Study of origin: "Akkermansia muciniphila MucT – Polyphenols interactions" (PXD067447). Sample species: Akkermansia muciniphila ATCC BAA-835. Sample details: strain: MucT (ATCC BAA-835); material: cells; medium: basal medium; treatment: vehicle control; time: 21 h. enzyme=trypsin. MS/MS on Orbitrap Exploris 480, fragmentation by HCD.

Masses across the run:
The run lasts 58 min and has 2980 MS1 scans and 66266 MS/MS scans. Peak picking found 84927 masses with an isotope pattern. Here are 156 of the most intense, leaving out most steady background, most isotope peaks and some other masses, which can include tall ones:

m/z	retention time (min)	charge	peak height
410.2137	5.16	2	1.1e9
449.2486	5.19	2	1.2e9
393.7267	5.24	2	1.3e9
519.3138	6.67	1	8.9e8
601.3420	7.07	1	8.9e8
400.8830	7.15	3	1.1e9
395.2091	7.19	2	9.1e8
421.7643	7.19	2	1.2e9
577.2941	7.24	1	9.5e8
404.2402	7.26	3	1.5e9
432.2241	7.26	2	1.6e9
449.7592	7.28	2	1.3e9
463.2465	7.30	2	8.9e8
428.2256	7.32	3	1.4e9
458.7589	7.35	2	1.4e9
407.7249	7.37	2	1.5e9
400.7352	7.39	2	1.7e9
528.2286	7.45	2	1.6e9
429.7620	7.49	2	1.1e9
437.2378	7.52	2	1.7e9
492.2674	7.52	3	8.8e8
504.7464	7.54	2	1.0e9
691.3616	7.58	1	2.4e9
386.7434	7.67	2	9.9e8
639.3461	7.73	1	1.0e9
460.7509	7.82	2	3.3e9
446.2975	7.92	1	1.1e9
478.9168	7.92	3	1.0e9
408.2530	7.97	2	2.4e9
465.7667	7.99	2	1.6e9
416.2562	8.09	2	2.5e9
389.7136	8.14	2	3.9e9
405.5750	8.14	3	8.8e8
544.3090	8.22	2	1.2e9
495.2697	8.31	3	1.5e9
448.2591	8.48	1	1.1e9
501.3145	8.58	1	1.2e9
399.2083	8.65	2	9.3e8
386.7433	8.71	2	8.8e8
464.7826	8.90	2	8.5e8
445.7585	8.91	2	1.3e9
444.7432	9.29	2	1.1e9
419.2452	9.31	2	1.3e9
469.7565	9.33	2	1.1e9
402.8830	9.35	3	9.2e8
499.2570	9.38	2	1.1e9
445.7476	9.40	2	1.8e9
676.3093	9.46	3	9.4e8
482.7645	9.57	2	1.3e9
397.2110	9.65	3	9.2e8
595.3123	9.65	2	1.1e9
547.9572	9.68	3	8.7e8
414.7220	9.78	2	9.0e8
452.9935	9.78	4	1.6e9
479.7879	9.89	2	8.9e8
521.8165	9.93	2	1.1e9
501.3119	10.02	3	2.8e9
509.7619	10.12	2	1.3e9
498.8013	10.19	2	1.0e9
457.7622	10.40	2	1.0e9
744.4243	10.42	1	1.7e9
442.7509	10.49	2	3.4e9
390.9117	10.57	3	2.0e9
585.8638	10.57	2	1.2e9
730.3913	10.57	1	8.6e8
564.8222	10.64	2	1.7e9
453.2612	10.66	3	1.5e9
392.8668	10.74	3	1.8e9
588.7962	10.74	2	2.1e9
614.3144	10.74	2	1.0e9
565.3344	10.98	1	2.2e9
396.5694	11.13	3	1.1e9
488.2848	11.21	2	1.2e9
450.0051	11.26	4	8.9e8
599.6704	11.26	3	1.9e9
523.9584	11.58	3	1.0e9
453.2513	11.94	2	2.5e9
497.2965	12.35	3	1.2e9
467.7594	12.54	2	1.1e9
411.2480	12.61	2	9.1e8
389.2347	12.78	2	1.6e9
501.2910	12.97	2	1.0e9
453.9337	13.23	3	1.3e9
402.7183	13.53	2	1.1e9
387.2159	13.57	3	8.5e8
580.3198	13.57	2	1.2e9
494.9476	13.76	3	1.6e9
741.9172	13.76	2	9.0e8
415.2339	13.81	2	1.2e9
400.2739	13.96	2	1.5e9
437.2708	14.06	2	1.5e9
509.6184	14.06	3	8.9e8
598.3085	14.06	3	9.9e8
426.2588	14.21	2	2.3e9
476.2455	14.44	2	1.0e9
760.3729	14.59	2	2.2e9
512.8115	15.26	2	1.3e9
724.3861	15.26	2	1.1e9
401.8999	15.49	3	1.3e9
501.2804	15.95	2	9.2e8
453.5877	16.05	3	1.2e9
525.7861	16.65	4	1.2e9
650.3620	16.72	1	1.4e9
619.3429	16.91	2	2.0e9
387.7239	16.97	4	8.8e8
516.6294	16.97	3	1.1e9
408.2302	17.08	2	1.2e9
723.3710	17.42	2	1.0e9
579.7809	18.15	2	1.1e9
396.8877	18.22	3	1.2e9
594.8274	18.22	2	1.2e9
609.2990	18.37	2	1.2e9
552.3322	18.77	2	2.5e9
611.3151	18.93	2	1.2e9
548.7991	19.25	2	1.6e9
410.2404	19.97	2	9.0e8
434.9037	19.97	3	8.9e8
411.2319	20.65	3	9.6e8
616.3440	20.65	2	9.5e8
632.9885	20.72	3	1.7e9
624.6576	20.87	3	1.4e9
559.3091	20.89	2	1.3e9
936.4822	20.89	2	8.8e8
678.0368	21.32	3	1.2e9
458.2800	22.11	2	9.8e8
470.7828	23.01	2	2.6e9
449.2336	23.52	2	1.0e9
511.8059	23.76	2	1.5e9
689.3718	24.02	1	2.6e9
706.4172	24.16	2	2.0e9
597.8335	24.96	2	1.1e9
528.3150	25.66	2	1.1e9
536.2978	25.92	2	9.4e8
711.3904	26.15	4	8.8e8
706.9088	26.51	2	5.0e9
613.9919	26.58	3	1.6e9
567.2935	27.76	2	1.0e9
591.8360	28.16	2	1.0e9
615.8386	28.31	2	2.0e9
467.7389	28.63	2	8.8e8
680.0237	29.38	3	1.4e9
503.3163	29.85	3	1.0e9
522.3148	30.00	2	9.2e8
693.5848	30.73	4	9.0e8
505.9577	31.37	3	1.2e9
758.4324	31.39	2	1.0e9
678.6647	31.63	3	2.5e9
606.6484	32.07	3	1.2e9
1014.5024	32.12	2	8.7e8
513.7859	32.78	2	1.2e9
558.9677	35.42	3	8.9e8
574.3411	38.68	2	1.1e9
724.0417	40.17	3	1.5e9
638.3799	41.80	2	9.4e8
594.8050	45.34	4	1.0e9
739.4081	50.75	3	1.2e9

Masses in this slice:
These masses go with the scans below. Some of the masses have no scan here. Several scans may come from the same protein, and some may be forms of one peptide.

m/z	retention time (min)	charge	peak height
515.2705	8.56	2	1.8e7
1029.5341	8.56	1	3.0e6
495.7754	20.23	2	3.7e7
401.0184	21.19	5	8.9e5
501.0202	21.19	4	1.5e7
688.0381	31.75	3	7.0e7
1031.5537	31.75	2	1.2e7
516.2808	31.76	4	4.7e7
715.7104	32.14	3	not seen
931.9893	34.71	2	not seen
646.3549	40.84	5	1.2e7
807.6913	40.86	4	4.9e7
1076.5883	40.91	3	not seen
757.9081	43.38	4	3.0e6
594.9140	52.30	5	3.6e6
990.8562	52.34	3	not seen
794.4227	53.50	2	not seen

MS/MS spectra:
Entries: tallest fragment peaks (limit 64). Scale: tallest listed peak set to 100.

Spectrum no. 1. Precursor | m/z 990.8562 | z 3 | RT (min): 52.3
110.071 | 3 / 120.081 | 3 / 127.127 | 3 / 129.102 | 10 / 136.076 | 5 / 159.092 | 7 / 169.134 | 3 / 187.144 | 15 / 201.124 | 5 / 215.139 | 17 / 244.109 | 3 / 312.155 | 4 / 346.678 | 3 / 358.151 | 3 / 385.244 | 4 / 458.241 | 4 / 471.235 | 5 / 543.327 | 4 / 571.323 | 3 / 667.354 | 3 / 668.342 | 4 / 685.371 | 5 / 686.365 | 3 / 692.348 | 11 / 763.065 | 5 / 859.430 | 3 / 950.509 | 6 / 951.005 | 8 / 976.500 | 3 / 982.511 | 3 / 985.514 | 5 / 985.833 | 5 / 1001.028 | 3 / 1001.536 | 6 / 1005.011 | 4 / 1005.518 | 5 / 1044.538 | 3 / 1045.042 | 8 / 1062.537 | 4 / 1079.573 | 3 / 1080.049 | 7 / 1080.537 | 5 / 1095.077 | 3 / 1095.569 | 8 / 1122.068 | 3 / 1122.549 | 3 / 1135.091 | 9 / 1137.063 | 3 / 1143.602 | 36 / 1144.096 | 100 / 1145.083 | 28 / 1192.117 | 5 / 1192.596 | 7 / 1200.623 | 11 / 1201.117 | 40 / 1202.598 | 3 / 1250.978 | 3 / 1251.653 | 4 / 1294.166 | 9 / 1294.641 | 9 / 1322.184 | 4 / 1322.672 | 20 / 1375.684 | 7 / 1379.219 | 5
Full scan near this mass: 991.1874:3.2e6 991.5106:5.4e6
Sequence: TLLGWNPTSTPFEELVRIMVRHDMK (90%)
From: GDP-mannose 4,6-dehydratase (gmd, B2URI9)
Assigned peaks: 110.07 immonium H | 120.08 immonium F | 129.10 y1-H2O+ | 159.09 immonium W | 187.14 a2+ | 215.14 b2+ | 358.15 GWN internal | 385.24 b4+ | 471.24 LGWN internal | 571.32 b5+ | 667.35 b6-H2O+ | 668.34 b6-NH3+ | 685.37 b6+ | 950.51 y15++ | 951.01 y15++ isotope | 1001.03 y16++ | 1001.54 y16++ isotope | 1044.54 y17++ | 1045.04 y17++ isotope | 1095.08 y18++ | 1135.09 y19-NH3++ | 1143.60 y19++ | 1192.12 y20-NH3++ | 1200.62 y20++ | 1322.18 y22++

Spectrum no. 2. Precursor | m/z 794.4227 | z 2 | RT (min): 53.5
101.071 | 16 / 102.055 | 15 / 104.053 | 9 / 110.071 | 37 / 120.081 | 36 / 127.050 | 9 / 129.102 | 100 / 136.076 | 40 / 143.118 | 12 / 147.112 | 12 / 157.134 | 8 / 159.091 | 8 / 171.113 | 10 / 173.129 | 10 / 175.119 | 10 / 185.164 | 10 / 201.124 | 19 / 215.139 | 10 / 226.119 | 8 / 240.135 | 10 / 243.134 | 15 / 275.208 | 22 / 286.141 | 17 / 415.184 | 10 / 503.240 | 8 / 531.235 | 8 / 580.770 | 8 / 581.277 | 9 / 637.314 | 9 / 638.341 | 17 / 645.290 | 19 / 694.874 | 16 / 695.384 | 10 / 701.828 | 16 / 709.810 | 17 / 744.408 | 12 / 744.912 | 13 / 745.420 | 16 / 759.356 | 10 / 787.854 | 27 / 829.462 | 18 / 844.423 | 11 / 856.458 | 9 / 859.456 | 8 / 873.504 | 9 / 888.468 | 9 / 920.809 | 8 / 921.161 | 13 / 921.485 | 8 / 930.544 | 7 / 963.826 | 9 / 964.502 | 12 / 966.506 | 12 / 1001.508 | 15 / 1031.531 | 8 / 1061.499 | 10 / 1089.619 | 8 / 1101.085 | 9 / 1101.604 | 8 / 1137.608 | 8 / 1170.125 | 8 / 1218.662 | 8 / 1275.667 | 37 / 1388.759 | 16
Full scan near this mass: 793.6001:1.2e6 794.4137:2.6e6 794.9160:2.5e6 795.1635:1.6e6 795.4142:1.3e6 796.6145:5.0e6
Sequence: TLERMIAEGNLQGR (45%)
From: N-acetylgalactosamine-N,N '-diacetylbacillosaminyl-diphospho-undecaprenol 4-alpha-N-acetylgalactosaminyltransferase (pglJ_2, A0A6N2TS82), if the peptide is right
Assigned peaks: 101.07 immonium Q | 102.06 immonium E | 104.05 immonium M | 175.12 y1+ | 215.14 b2+ | 744.41 b6+ | 844.42 y8+ | 1001.51 b9+

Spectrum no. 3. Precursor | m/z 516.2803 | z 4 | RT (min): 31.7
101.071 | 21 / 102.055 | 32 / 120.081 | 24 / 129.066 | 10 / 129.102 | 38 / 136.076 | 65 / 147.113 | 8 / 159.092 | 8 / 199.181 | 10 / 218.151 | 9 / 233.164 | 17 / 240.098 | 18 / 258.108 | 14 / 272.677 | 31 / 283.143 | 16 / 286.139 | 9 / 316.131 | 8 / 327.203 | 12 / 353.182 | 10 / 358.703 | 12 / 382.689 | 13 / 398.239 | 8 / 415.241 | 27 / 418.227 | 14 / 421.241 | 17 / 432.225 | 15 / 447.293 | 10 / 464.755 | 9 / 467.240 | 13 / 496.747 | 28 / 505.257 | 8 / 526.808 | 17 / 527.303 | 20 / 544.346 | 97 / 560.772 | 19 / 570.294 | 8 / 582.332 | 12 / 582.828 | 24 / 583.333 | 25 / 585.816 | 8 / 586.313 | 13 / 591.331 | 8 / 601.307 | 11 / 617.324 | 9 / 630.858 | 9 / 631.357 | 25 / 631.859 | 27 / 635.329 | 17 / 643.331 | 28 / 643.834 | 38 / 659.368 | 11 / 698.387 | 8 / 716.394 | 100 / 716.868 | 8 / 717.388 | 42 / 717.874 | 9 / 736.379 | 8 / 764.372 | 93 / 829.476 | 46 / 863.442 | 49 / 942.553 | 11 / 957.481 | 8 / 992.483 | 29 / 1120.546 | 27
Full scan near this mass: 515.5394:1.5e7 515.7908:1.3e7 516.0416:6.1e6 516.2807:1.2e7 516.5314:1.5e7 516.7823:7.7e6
Sequence: YFRPAEVEQLLGDPTKAK (99%)
From: GDP-mannose 4,6-dehydratase (gmd, B2URI9)
Assigned peaks: 101.07 immonium Q | 102.06 immonium E | 120.08 immonium F | 129.10 y1-H2O+ | 136.08 immonium Y | 147.11 y1+ | 218.15 y2+ | 240.10 EQ-H2O internal | 258.11 EQ internal | 272.68 y5++ | 283.14 a2+ | 286.14 LGD internal | 327.20 PTK internal | 358.70 y7++ | 382.69 b6++ | 398.24 PTKA internal | 415.24 y8++ | 432.23 b7++ | 447.29 y4+ | 467.24 b3+ | 496.75 b8++ | 526.81 y10-H2O++ | 527.30 y10-NH3++ | 544.35 y5+ | 560.77 b9++ | 591.33 y11-H2O++ | 617.32 b10++ | 635.33 b5+ | 659.37 y6+ | 698.39 y7-H2O+ | 716.39 y7+ | 736.38 a6+ | 764.37 b6+ | 829.48 y8+ | 863.44 b7+ | 942.55 y9+ | 992.48 b8+ | 1120.55 b9+

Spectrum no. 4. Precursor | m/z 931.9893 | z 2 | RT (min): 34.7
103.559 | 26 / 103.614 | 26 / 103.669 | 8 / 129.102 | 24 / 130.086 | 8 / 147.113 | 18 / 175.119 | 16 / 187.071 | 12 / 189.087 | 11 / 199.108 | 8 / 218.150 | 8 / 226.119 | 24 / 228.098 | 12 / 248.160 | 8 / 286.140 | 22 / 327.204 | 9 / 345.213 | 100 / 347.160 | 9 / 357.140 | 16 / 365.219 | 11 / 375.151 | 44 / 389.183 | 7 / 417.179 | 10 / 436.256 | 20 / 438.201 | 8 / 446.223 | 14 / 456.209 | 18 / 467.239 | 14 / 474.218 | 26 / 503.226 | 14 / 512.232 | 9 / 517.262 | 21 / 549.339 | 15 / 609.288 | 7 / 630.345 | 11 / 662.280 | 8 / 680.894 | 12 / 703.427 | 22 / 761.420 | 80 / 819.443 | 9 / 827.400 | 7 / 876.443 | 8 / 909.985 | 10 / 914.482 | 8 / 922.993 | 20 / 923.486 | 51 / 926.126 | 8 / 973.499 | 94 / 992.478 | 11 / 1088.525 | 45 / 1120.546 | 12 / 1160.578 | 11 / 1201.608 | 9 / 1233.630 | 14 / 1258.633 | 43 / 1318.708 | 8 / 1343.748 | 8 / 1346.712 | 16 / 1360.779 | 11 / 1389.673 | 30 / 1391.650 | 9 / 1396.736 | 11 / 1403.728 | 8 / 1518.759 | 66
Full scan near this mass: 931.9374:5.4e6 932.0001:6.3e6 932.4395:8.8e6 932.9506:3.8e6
Compared with scan 3, this peptide measures about 199.13 Da lighter. Shared peaks include scan 3's b3+, b8+, b9+ and y1+. Shifted by that mass: scan 3's y4+ to 248.16 (y2+ here), y5+ to 345.21 (y3+ here), y7+ to 517.26 (y5+ here), y8+ to 630.35 (y6+ here).
Sequence: YFRPAEVEQLLGDPTK (99%)
From: GDP-mannose 4,6-dehydratase (gmd, B2URI9)
Assigned peaks: 129.10 y1-H2O+ | 130.09 y1-NH3+ | 147.11 y1+ | 248.16 y2+ | 286.14 LGD internal | 327.20 y3-H2O+ | 345.21 y3+ | 467.24 b3+ | 517.26 y5+ | 630.35 y6+ | 922.99 precursor-H2O++ | 992.48 b8+ | 1120.55 b9+ | 1233.63 b10+ | 1318.71 a11+ | 1346.71 b11+ | 1396.74 y13+ | 1403.73 b12+ | 1518.76 b13+
Probably mixed in: STGEVMGIDPDPDIAFAK, 2+, precursor 931.94. Ions: 189.09 b2+ | 218.15 y2+ | 365.22 y3+ | 375.15 b4+ | 436.26 y4+ | 474.22 b5+ | 549.34 y5+ | 662.28 b7+ | 761.42 y7+ | 876.44 y8+ | 973.50 y9+ | 1088.53 y10+ | 1201.61 y11+ | 1258.63 y12+ | 1389.67 y13+

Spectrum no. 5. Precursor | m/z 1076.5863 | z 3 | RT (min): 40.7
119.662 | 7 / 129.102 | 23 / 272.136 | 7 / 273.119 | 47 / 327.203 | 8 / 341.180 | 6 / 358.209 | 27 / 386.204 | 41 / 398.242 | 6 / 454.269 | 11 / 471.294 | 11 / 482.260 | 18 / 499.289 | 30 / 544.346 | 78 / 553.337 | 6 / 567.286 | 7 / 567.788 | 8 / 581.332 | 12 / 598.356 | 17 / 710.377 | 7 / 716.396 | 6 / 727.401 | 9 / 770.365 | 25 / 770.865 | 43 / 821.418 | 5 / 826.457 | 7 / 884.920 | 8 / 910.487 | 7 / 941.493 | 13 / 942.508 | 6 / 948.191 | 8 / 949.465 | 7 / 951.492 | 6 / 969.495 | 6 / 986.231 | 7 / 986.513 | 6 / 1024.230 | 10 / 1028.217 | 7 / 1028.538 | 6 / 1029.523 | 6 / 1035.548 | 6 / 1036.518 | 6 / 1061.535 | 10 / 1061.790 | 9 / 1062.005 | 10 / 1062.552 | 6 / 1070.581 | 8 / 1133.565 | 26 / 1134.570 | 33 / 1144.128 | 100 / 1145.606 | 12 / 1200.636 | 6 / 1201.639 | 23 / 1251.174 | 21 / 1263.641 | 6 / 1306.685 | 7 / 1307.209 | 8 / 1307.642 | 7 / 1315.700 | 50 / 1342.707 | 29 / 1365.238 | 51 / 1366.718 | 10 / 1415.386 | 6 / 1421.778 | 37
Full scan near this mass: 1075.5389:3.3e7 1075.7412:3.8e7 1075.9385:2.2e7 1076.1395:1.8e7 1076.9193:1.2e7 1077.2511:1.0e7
Sequence: TGNILVEVDPKYFRPAEVEQLLGDPTKAK (90%)
From: GDP-mannose 4,6-dehydratase (gmd, B2URI9)
Assigned peaks: 129.10 y1-H2O+ | 273.12 b3+ | 327.20 PTK internal | 341.18 DPK internal | 358.21 a4+ | 386.20 b4+ | 398.24 GNIL internal | 471.29 a5+ | 482.26 b5-NH3+ | 499.29 b5+ | 544.35 y5+ | 581.33 b6-NH3+ | 598.36 b6+ | 710.38 b7-NH3+ | 716.40 y7+ | 727.40 b7+ | 826.46 b8+ | 941.49 b9+ | 1070.58 precursor-H2O+++ | 1144.13 y20++ | 1201.64 y21++ | 1251.17 y22++ | 1306.69 y23-H2O++ | 1315.70 y23++ | 1342.71 b24++ | 1365.24 y24++ | 1421.78 y25++

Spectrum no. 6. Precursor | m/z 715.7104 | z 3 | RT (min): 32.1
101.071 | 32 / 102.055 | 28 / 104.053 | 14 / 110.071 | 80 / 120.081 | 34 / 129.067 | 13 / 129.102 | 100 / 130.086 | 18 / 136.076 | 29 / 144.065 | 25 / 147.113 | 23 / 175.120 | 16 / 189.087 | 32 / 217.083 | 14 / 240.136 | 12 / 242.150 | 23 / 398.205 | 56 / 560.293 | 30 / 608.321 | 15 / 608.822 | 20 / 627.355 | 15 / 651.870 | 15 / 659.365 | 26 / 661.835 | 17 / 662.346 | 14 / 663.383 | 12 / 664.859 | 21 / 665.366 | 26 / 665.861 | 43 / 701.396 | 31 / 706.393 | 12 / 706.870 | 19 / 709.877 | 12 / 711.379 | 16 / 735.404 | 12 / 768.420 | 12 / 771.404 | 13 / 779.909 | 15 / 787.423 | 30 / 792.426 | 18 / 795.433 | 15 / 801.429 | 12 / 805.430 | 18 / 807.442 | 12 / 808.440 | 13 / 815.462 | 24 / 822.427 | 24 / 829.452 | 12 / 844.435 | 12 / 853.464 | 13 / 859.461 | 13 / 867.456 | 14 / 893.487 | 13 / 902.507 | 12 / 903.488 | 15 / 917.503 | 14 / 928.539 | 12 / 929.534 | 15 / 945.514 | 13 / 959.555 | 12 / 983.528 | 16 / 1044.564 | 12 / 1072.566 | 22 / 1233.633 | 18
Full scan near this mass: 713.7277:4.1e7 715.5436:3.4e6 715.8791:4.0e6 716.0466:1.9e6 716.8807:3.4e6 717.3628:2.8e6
Sequence: unknown

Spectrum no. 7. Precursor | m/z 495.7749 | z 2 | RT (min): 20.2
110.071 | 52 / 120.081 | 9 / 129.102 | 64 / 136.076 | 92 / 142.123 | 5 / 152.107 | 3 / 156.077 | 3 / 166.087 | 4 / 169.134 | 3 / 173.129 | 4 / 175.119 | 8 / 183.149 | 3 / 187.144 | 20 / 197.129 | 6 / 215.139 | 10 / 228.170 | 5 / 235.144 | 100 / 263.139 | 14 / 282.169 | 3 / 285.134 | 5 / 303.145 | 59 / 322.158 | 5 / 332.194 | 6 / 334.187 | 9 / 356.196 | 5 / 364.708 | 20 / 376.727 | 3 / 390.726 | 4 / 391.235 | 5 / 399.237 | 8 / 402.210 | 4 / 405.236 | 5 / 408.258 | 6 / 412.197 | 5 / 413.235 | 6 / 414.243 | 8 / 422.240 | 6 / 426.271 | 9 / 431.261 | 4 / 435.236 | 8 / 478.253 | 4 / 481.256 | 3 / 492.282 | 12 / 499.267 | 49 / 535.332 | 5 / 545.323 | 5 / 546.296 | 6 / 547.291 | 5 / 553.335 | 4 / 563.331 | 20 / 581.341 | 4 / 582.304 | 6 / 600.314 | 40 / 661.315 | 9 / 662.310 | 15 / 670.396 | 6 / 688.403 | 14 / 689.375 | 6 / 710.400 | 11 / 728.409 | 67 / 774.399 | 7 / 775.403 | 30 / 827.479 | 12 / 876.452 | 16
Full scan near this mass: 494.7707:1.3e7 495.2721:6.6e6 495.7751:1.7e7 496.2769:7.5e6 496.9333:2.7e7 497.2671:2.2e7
Sequence: YVKTPVHF (99%)
From: GDP-mannose 4,6-dehydratase (gmd, B2URI9)
Assigned peaks: 110.07 immonium H | 120.08 immonium F | 136.08 immonium Y | 166.09 y1+ | 169.13 PV-CO internal | 197.13 PV internal | 228.17 VK internal | 235.14 a2+ | 263.14 b2+ | 285.13 y2-H2O+ | 303.15 y2+ | 334.19 PVH internal | 356.20 y6-NH3++ | 364.71 y6++ | 391.24 b3+ | 402.21 y3+ | 405.24 y7-H2O++ | 413.24 b7++ | 414.24 y7++ | 426.27 VKTP internal | 435.24 TPVH internal | 481.26 y4-H2O+ | 492.28 b4+ | 499.27 y4+ | 582.30 y5-H2O+ | 600.31 y5+ | 670.40 b6-H2O+ | 688.40 b6+ | 710.40 y6-H2O+ | 728.41 y6+ | 827.48 y7+

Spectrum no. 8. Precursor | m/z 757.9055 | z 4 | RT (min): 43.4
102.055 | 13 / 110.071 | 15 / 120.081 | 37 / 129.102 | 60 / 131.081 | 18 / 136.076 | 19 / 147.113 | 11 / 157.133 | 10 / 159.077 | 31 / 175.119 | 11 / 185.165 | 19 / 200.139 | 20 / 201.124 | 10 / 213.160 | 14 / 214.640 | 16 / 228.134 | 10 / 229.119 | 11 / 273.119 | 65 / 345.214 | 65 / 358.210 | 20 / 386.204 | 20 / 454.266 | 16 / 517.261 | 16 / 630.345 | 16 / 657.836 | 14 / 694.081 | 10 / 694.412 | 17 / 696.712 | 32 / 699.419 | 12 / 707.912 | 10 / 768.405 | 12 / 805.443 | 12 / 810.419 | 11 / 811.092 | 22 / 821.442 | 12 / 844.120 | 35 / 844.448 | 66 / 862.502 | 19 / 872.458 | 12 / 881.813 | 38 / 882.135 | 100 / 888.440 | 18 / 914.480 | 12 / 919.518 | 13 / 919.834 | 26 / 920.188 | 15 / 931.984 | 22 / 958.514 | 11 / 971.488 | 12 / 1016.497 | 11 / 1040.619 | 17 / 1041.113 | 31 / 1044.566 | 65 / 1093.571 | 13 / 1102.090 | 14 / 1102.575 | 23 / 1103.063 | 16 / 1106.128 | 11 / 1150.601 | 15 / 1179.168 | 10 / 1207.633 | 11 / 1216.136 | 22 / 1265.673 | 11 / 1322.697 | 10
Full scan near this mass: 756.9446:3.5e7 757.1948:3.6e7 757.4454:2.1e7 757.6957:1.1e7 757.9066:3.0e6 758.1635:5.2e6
Against scan 5, the neutral mass is about 199.14 Da lighter. Recurring here: scan 5's b3+ and b4+. Shifted by that mass, divided by the ion's charge: scan 5's y7+ to 517.26 (y5+ here), y20++ to 1044.57 (y18++ here), y21++ to 1102.09 (y19++ here), y23++ to 1216.14 (y21++ here), y24++ to 1265.67 (y22++ here).
Sequence: TGNILVEVDPKYFRPAEVEQLLGDPTK (90%)
From: GDP-mannose 4,6-dehydratase (gmd, B2URI9)
Assigned peaks: 102.06 immonium E | 120.08 immonium F | 129.10 y1-H2O+ | 131.08 a2+ | 136.08 immonium Y | 147.11 y1+ | 159.08 b2+ | 185.17 LV-CO internal | 200.14 NI-CO internal | 201.12 VE-CO internal | 213.16 LV internal | 228.13 NI internal | 229.12 VE internal | 273.12 b3+ | 345.21 y3+ | 358.21 a4+ | 386.20 b4+ | 517.26 y5+ | 630.35 y6+ | 696.71 y18+++ | 768.41 y14-NH3++ | 811.09 y21+++ | 844.12 y22+++ | 844.45 y22+++ isotope | 881.81 y23+++ | 919.52 y24+++ | 931.98 y16++ | 1044.57 y18++ | 1093.57 y19-NH3++ | 1102.09 y19++ | 1207.63 y21-NH3++ | 1216.14 y21++ | 1265.67 y22++

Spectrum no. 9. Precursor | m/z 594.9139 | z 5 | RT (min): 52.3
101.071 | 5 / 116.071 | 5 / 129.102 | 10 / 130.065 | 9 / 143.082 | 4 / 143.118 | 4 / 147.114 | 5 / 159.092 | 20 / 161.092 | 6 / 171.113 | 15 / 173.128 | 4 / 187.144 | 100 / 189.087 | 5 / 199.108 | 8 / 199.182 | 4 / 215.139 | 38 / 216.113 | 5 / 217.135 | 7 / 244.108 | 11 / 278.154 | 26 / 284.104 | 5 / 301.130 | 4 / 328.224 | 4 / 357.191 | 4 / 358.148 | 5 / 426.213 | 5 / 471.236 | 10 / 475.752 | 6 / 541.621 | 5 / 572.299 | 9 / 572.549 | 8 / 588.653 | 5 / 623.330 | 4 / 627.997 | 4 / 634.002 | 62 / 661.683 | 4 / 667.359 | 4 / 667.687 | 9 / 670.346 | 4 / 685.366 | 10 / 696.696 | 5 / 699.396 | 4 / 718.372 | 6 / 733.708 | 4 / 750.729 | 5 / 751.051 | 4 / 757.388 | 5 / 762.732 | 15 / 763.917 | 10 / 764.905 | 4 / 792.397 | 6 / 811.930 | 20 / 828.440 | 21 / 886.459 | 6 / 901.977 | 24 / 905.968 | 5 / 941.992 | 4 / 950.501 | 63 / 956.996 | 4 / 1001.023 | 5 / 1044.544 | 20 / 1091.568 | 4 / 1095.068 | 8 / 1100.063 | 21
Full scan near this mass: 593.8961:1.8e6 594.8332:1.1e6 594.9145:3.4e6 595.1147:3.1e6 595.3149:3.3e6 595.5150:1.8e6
The same neutral mass as scan 1, at another charge and at about the same time. Shared peaks include scan 1's b2+, b6+, y15++, y16++, y17++ and y18++.
Sequence: TLLGWNPTSTPFEELVRIMVRHDMK (99%)
From: GDP-mannose 4,6-dehydratase (gmd, B2URI9)
Assigned peaks: 129.10 y1-H2O+ | 143.12 LG-CO internal | 147.11 y1+ | 159.09 immonium W | 161.09 TS-CO internal | 171.11 LG internal | 187.14 a2+ | 189.09 TS internal | 199.11 PT internal | 215.14 b2+ | 216.11 GW-CO internal | 244.11 GW internal | 278.15 y2+ | 301.13 WN internal | 328.22 b3+ | 357.19 LGW internal | 471.24 LGWN internal | 634.00 y15+++ | 667.36 b6-H2O+ | 667.69 y16+++ | 685.37 b6+ | 696.70 y17+++ | 699.40 y11++ | 762.73 y19+++ | 763.92 y12++ | 828.44 y13++ | 901.98 y14++ | 941.99 y15-NH3++ | 950.50 y15++ | 1001.02 y16++ | 1044.54 y17++ | 1095.07 y18++

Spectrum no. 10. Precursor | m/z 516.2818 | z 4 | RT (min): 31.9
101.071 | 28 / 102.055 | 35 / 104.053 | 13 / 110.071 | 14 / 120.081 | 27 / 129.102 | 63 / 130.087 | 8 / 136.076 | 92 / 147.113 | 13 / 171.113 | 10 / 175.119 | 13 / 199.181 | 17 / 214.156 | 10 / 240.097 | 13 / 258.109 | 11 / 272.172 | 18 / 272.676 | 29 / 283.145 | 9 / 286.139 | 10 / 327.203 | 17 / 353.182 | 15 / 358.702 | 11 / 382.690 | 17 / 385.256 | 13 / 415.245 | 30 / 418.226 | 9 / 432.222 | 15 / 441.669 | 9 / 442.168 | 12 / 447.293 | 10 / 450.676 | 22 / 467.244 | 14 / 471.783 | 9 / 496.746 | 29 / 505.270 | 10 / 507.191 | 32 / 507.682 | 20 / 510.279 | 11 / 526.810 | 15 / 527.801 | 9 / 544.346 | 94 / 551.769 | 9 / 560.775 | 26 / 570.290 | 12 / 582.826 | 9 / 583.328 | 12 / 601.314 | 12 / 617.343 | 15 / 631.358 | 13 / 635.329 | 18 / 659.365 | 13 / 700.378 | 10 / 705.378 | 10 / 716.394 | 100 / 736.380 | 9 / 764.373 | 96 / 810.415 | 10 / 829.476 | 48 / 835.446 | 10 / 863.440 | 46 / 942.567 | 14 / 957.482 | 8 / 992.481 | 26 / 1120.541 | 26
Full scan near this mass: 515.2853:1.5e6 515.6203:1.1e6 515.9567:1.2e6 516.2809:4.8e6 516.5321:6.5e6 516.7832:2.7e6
The same precursor as scan 3 and at about the same time. Shared peaks include that scan's y4+, y5+, y5++, y7+, y7++, y8+, y8++ and y9+.
Sequence: YFRPAEVEQLLGDPTKAK (99%)
From: GDP-mannose 4,6-dehydratase (gmd, B2URI9)
Assigned peaks: 101.07 immonium Q | 102.06 immonium E | 120.08 immonium F | 129.10 y1-H2O+ | 130.09 y1-NH3+ | 136.08 immonium Y | 147.11 y1+ | 171.11 LG internal | 240.10 EQ-H2O internal | 258.11 EQ internal | 272.68 y5++ | 283.15 a2+ | 286.14 LGD internal | 327.20 PTK internal | 358.70 y7++ | 382.69 b6++ | 415.25 y8++ | 432.22 b7++ | 447.29 y4+ | 467.24 b3+ | 471.78 y9++ | 496.75 b8++ | 526.81 y10-H2O++ | 544.35 y5+ | 551.77 b9-H2O++ | 560.78 b9++ | 635.33 b5+ | 716.39 y7+ | 736.38 a6+ | 764.37 b6+ | 829.48 y8+ | 835.45 a7+ | 863.44 b7+ | 942.57 y9+ | 992.48 b8+ | 1120.54 b9+

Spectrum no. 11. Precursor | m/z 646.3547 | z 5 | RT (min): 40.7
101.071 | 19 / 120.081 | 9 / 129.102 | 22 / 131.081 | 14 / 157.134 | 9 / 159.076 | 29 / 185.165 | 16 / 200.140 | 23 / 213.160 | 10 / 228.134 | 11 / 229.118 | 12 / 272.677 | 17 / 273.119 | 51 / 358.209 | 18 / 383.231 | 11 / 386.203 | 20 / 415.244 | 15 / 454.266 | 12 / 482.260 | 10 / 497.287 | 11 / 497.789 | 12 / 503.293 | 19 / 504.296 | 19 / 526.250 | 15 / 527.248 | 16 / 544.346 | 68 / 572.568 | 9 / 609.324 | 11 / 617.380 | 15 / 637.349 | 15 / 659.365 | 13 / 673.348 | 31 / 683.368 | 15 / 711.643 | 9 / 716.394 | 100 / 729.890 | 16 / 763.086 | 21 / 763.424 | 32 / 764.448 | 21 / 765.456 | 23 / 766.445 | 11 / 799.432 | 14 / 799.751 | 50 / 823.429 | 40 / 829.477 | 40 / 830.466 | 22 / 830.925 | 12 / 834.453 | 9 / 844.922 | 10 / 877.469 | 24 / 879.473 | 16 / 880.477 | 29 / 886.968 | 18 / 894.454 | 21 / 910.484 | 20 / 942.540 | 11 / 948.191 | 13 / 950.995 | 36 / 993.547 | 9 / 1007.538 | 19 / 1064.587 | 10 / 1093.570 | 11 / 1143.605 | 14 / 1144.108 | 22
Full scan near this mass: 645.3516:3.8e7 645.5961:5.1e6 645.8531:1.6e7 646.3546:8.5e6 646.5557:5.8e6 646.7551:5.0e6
The same neutral mass as scan 5, at another charge and at about the same time. Shared peaks include that scan's b3+, b4+, y5+ and y7+.
Sequence: TGNILVEVDPKYFRPAEVEQLLGDPTKAK (90%)
From: GDP-mannose 4,6-dehydratase (gmd, B2URI9)
Assigned peaks: 101.07 immonium Q | 120.08 immonium F | 129.10 y1-H2O+ | 131.08 a2+ | 159.08 b2+ | 185.17 LV-CO internal | 200.14 y2-H2O+ | 213.16 LV internal | 228.13 NI internal | 229.12 VE internal | 272.68 y5++ | 273.12 b3+ | 358.21 a4+ | 386.20 b4+ | 415.24 y8++ | 482.26 b5-NH3+ | 526.25 PAEVE internal | 544.35 y5+ | 659.37 y6+ | 716.39 y7+ | 729.89 b13-H2O++ | 763.09 y20+++ | 763.42 y20+++ isotope | 829.48 y8+ | 834.45 y22+++ | 877.47 y23+++ | 910.48 y24+++ | 948.19 y25+++

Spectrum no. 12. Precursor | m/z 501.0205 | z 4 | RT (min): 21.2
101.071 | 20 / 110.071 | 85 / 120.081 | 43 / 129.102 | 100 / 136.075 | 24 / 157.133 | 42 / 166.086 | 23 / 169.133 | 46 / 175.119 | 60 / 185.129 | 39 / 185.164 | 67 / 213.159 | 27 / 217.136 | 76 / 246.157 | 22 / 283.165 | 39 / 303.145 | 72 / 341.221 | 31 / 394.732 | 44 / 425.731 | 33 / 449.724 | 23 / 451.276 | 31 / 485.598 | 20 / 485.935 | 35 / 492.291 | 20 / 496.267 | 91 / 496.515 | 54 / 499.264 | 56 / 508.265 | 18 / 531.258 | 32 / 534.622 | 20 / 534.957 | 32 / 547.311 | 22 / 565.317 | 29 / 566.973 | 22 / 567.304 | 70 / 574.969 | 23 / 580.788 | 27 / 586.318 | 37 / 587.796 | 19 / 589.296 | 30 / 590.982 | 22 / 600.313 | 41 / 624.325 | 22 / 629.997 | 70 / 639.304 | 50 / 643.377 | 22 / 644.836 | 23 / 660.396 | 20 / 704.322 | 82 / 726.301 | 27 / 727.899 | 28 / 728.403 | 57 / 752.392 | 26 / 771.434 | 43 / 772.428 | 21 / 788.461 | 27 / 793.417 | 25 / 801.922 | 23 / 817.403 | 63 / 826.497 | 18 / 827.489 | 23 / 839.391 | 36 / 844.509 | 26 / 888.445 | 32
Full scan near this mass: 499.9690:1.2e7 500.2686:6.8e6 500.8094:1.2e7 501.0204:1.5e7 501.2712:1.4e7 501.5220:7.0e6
Against scan 7, the neutral mass is about 1010.52 Da heavier. The peaks in common include that scan's y1+, y2+, y4+, y5+, y6+ and y7+.
Sequence: IMVRHDMKYVKTPVHF (99%)
From: GDP-mannose 4,6-dehydratase (gmd, B2URI9)
Assigned peaks: 110.07 immonium H | 120.08 immonium F | 136.08 immonium Y | 166.09 y1+ | 217.14 a2+ | 303.15 y2+ | 496.52 precursor-H2O++++ | 499.26 y4+ | 508.27 VRHD internal | 566.97 b14+++ | 586.32 y14+++ | 587.80 b9++ | 600.31 y5+ | 630.00 y15+++ | 728.40 y6+ | 752.39 b6+ | 827.49 y7+

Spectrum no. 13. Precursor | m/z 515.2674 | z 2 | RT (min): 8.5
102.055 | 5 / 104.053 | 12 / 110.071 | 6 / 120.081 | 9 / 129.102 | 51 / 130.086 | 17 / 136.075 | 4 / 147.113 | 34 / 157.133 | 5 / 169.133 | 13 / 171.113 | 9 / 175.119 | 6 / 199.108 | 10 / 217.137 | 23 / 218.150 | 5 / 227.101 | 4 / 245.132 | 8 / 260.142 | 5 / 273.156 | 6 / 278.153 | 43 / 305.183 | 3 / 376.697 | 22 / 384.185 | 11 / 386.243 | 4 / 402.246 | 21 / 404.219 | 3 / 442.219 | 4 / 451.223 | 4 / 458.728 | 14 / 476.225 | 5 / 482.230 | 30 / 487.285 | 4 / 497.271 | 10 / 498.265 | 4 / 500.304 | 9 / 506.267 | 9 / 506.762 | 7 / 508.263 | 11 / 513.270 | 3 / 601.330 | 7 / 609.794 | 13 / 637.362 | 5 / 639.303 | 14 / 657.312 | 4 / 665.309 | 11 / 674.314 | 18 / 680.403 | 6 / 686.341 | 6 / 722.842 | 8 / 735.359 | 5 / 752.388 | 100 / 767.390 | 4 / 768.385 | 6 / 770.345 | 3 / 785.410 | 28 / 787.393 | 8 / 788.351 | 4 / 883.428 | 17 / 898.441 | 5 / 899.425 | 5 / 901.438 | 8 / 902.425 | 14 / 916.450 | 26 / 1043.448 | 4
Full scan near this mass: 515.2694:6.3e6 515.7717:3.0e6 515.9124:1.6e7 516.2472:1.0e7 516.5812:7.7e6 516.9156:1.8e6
Sequence: IMVRHDMK (90%)
From: GDP-mannose 4,6-dehydratase (gmd, B2URI9)
Assigned peaks: 104.05 immonium M | 110.07 immonium H | 129.10 y1-H2O+ | 130.09 y1-NH3+ | 147.11 y1+ | 217.14 a2+ | 245.13 b2+ | 260.14 y2-H2O+ | 278.15 y2+ | 376.70 b6++ | 442.22 b7++ | 458.73 y7++ | 500.30 b4+ | 506.27 precursor-H2O++ | 506.76 precursor-NH3++ | 508.26 VRHD internal | 637.36 b5+ | 686.34 y5+ | 735.36 b6-NH3+ | 752.39 b6+ | 768.39 y6-NH3+ | 785.41 y6+ | 883.43 b7+ | 898.44 y7-H2O+ | 899.43 y7-NH3+ | 916.45 y7+
Probably mixed in: TPEGMKDGEAQPSAK, 3+, precursor 515.91. Ions: 199.11 b2+ | 218.15 y2+ | 305.18 y3+ | 601.33 y6+ | 787.39 y8+ | 902.43 y9+

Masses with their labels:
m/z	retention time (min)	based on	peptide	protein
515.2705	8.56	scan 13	IMVRHDMK	gmd
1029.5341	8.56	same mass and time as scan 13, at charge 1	IMVRHDMK	gmd
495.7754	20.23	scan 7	YVKTPVHF	gmd
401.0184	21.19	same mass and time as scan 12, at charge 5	IMVRHDMKYVKTPVHF	gmd
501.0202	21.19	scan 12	IMVRHDMKYVKTPVHF	gmd
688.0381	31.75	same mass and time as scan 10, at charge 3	YFRPAEVEQLLGDPTKAK	gmd
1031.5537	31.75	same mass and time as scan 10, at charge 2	YFRPAEVEQLLGDPTKAK	gmd
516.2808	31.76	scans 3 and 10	YFRPAEVEQLLGDPTKAK	gmd
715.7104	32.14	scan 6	unlabelled	-
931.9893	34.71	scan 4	YFRPAEVEQLLGDPTK	gmd
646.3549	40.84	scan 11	TGNILVEVDPKYFRPAEVEQLLGDPTKAK	gmd
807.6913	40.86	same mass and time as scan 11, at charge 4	TGNILVEVDPKYFRPAEVEQLLGDPTKAK	gmd
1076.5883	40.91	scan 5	TGNILVEVDPKYFRPAEVEQLLGDPTKAK	gmd
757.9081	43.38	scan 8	TGNILVEVDPKYFRPAEVEQLLGDPTK	gmd
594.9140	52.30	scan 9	TLLGWNPTSTPFEELVRIMVRHDMK	gmd
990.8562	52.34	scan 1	TLLGWNPTSTPFEELVRIMVRHDMK	gmd
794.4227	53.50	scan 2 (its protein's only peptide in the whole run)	TLERMIAEGNLQGR (only a guess)	N-acetylgalactosamine-N,N '-diacetylbacillosaminyl-diphospho-undecaprenol 4-alpha-N-acetylgalactosaminyltransferase (A0A6N2TS82), if the peptide is right (rests on one peptide)

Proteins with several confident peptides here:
- Scans 1, 3, 4, 5, 7, 8, 9, 10, 11, 12 and 13: 8 peptides of GDP-mannose 4,6-dehydratase (gmd, B2URI9). These scans cover residues 294-355 of its 355 residues.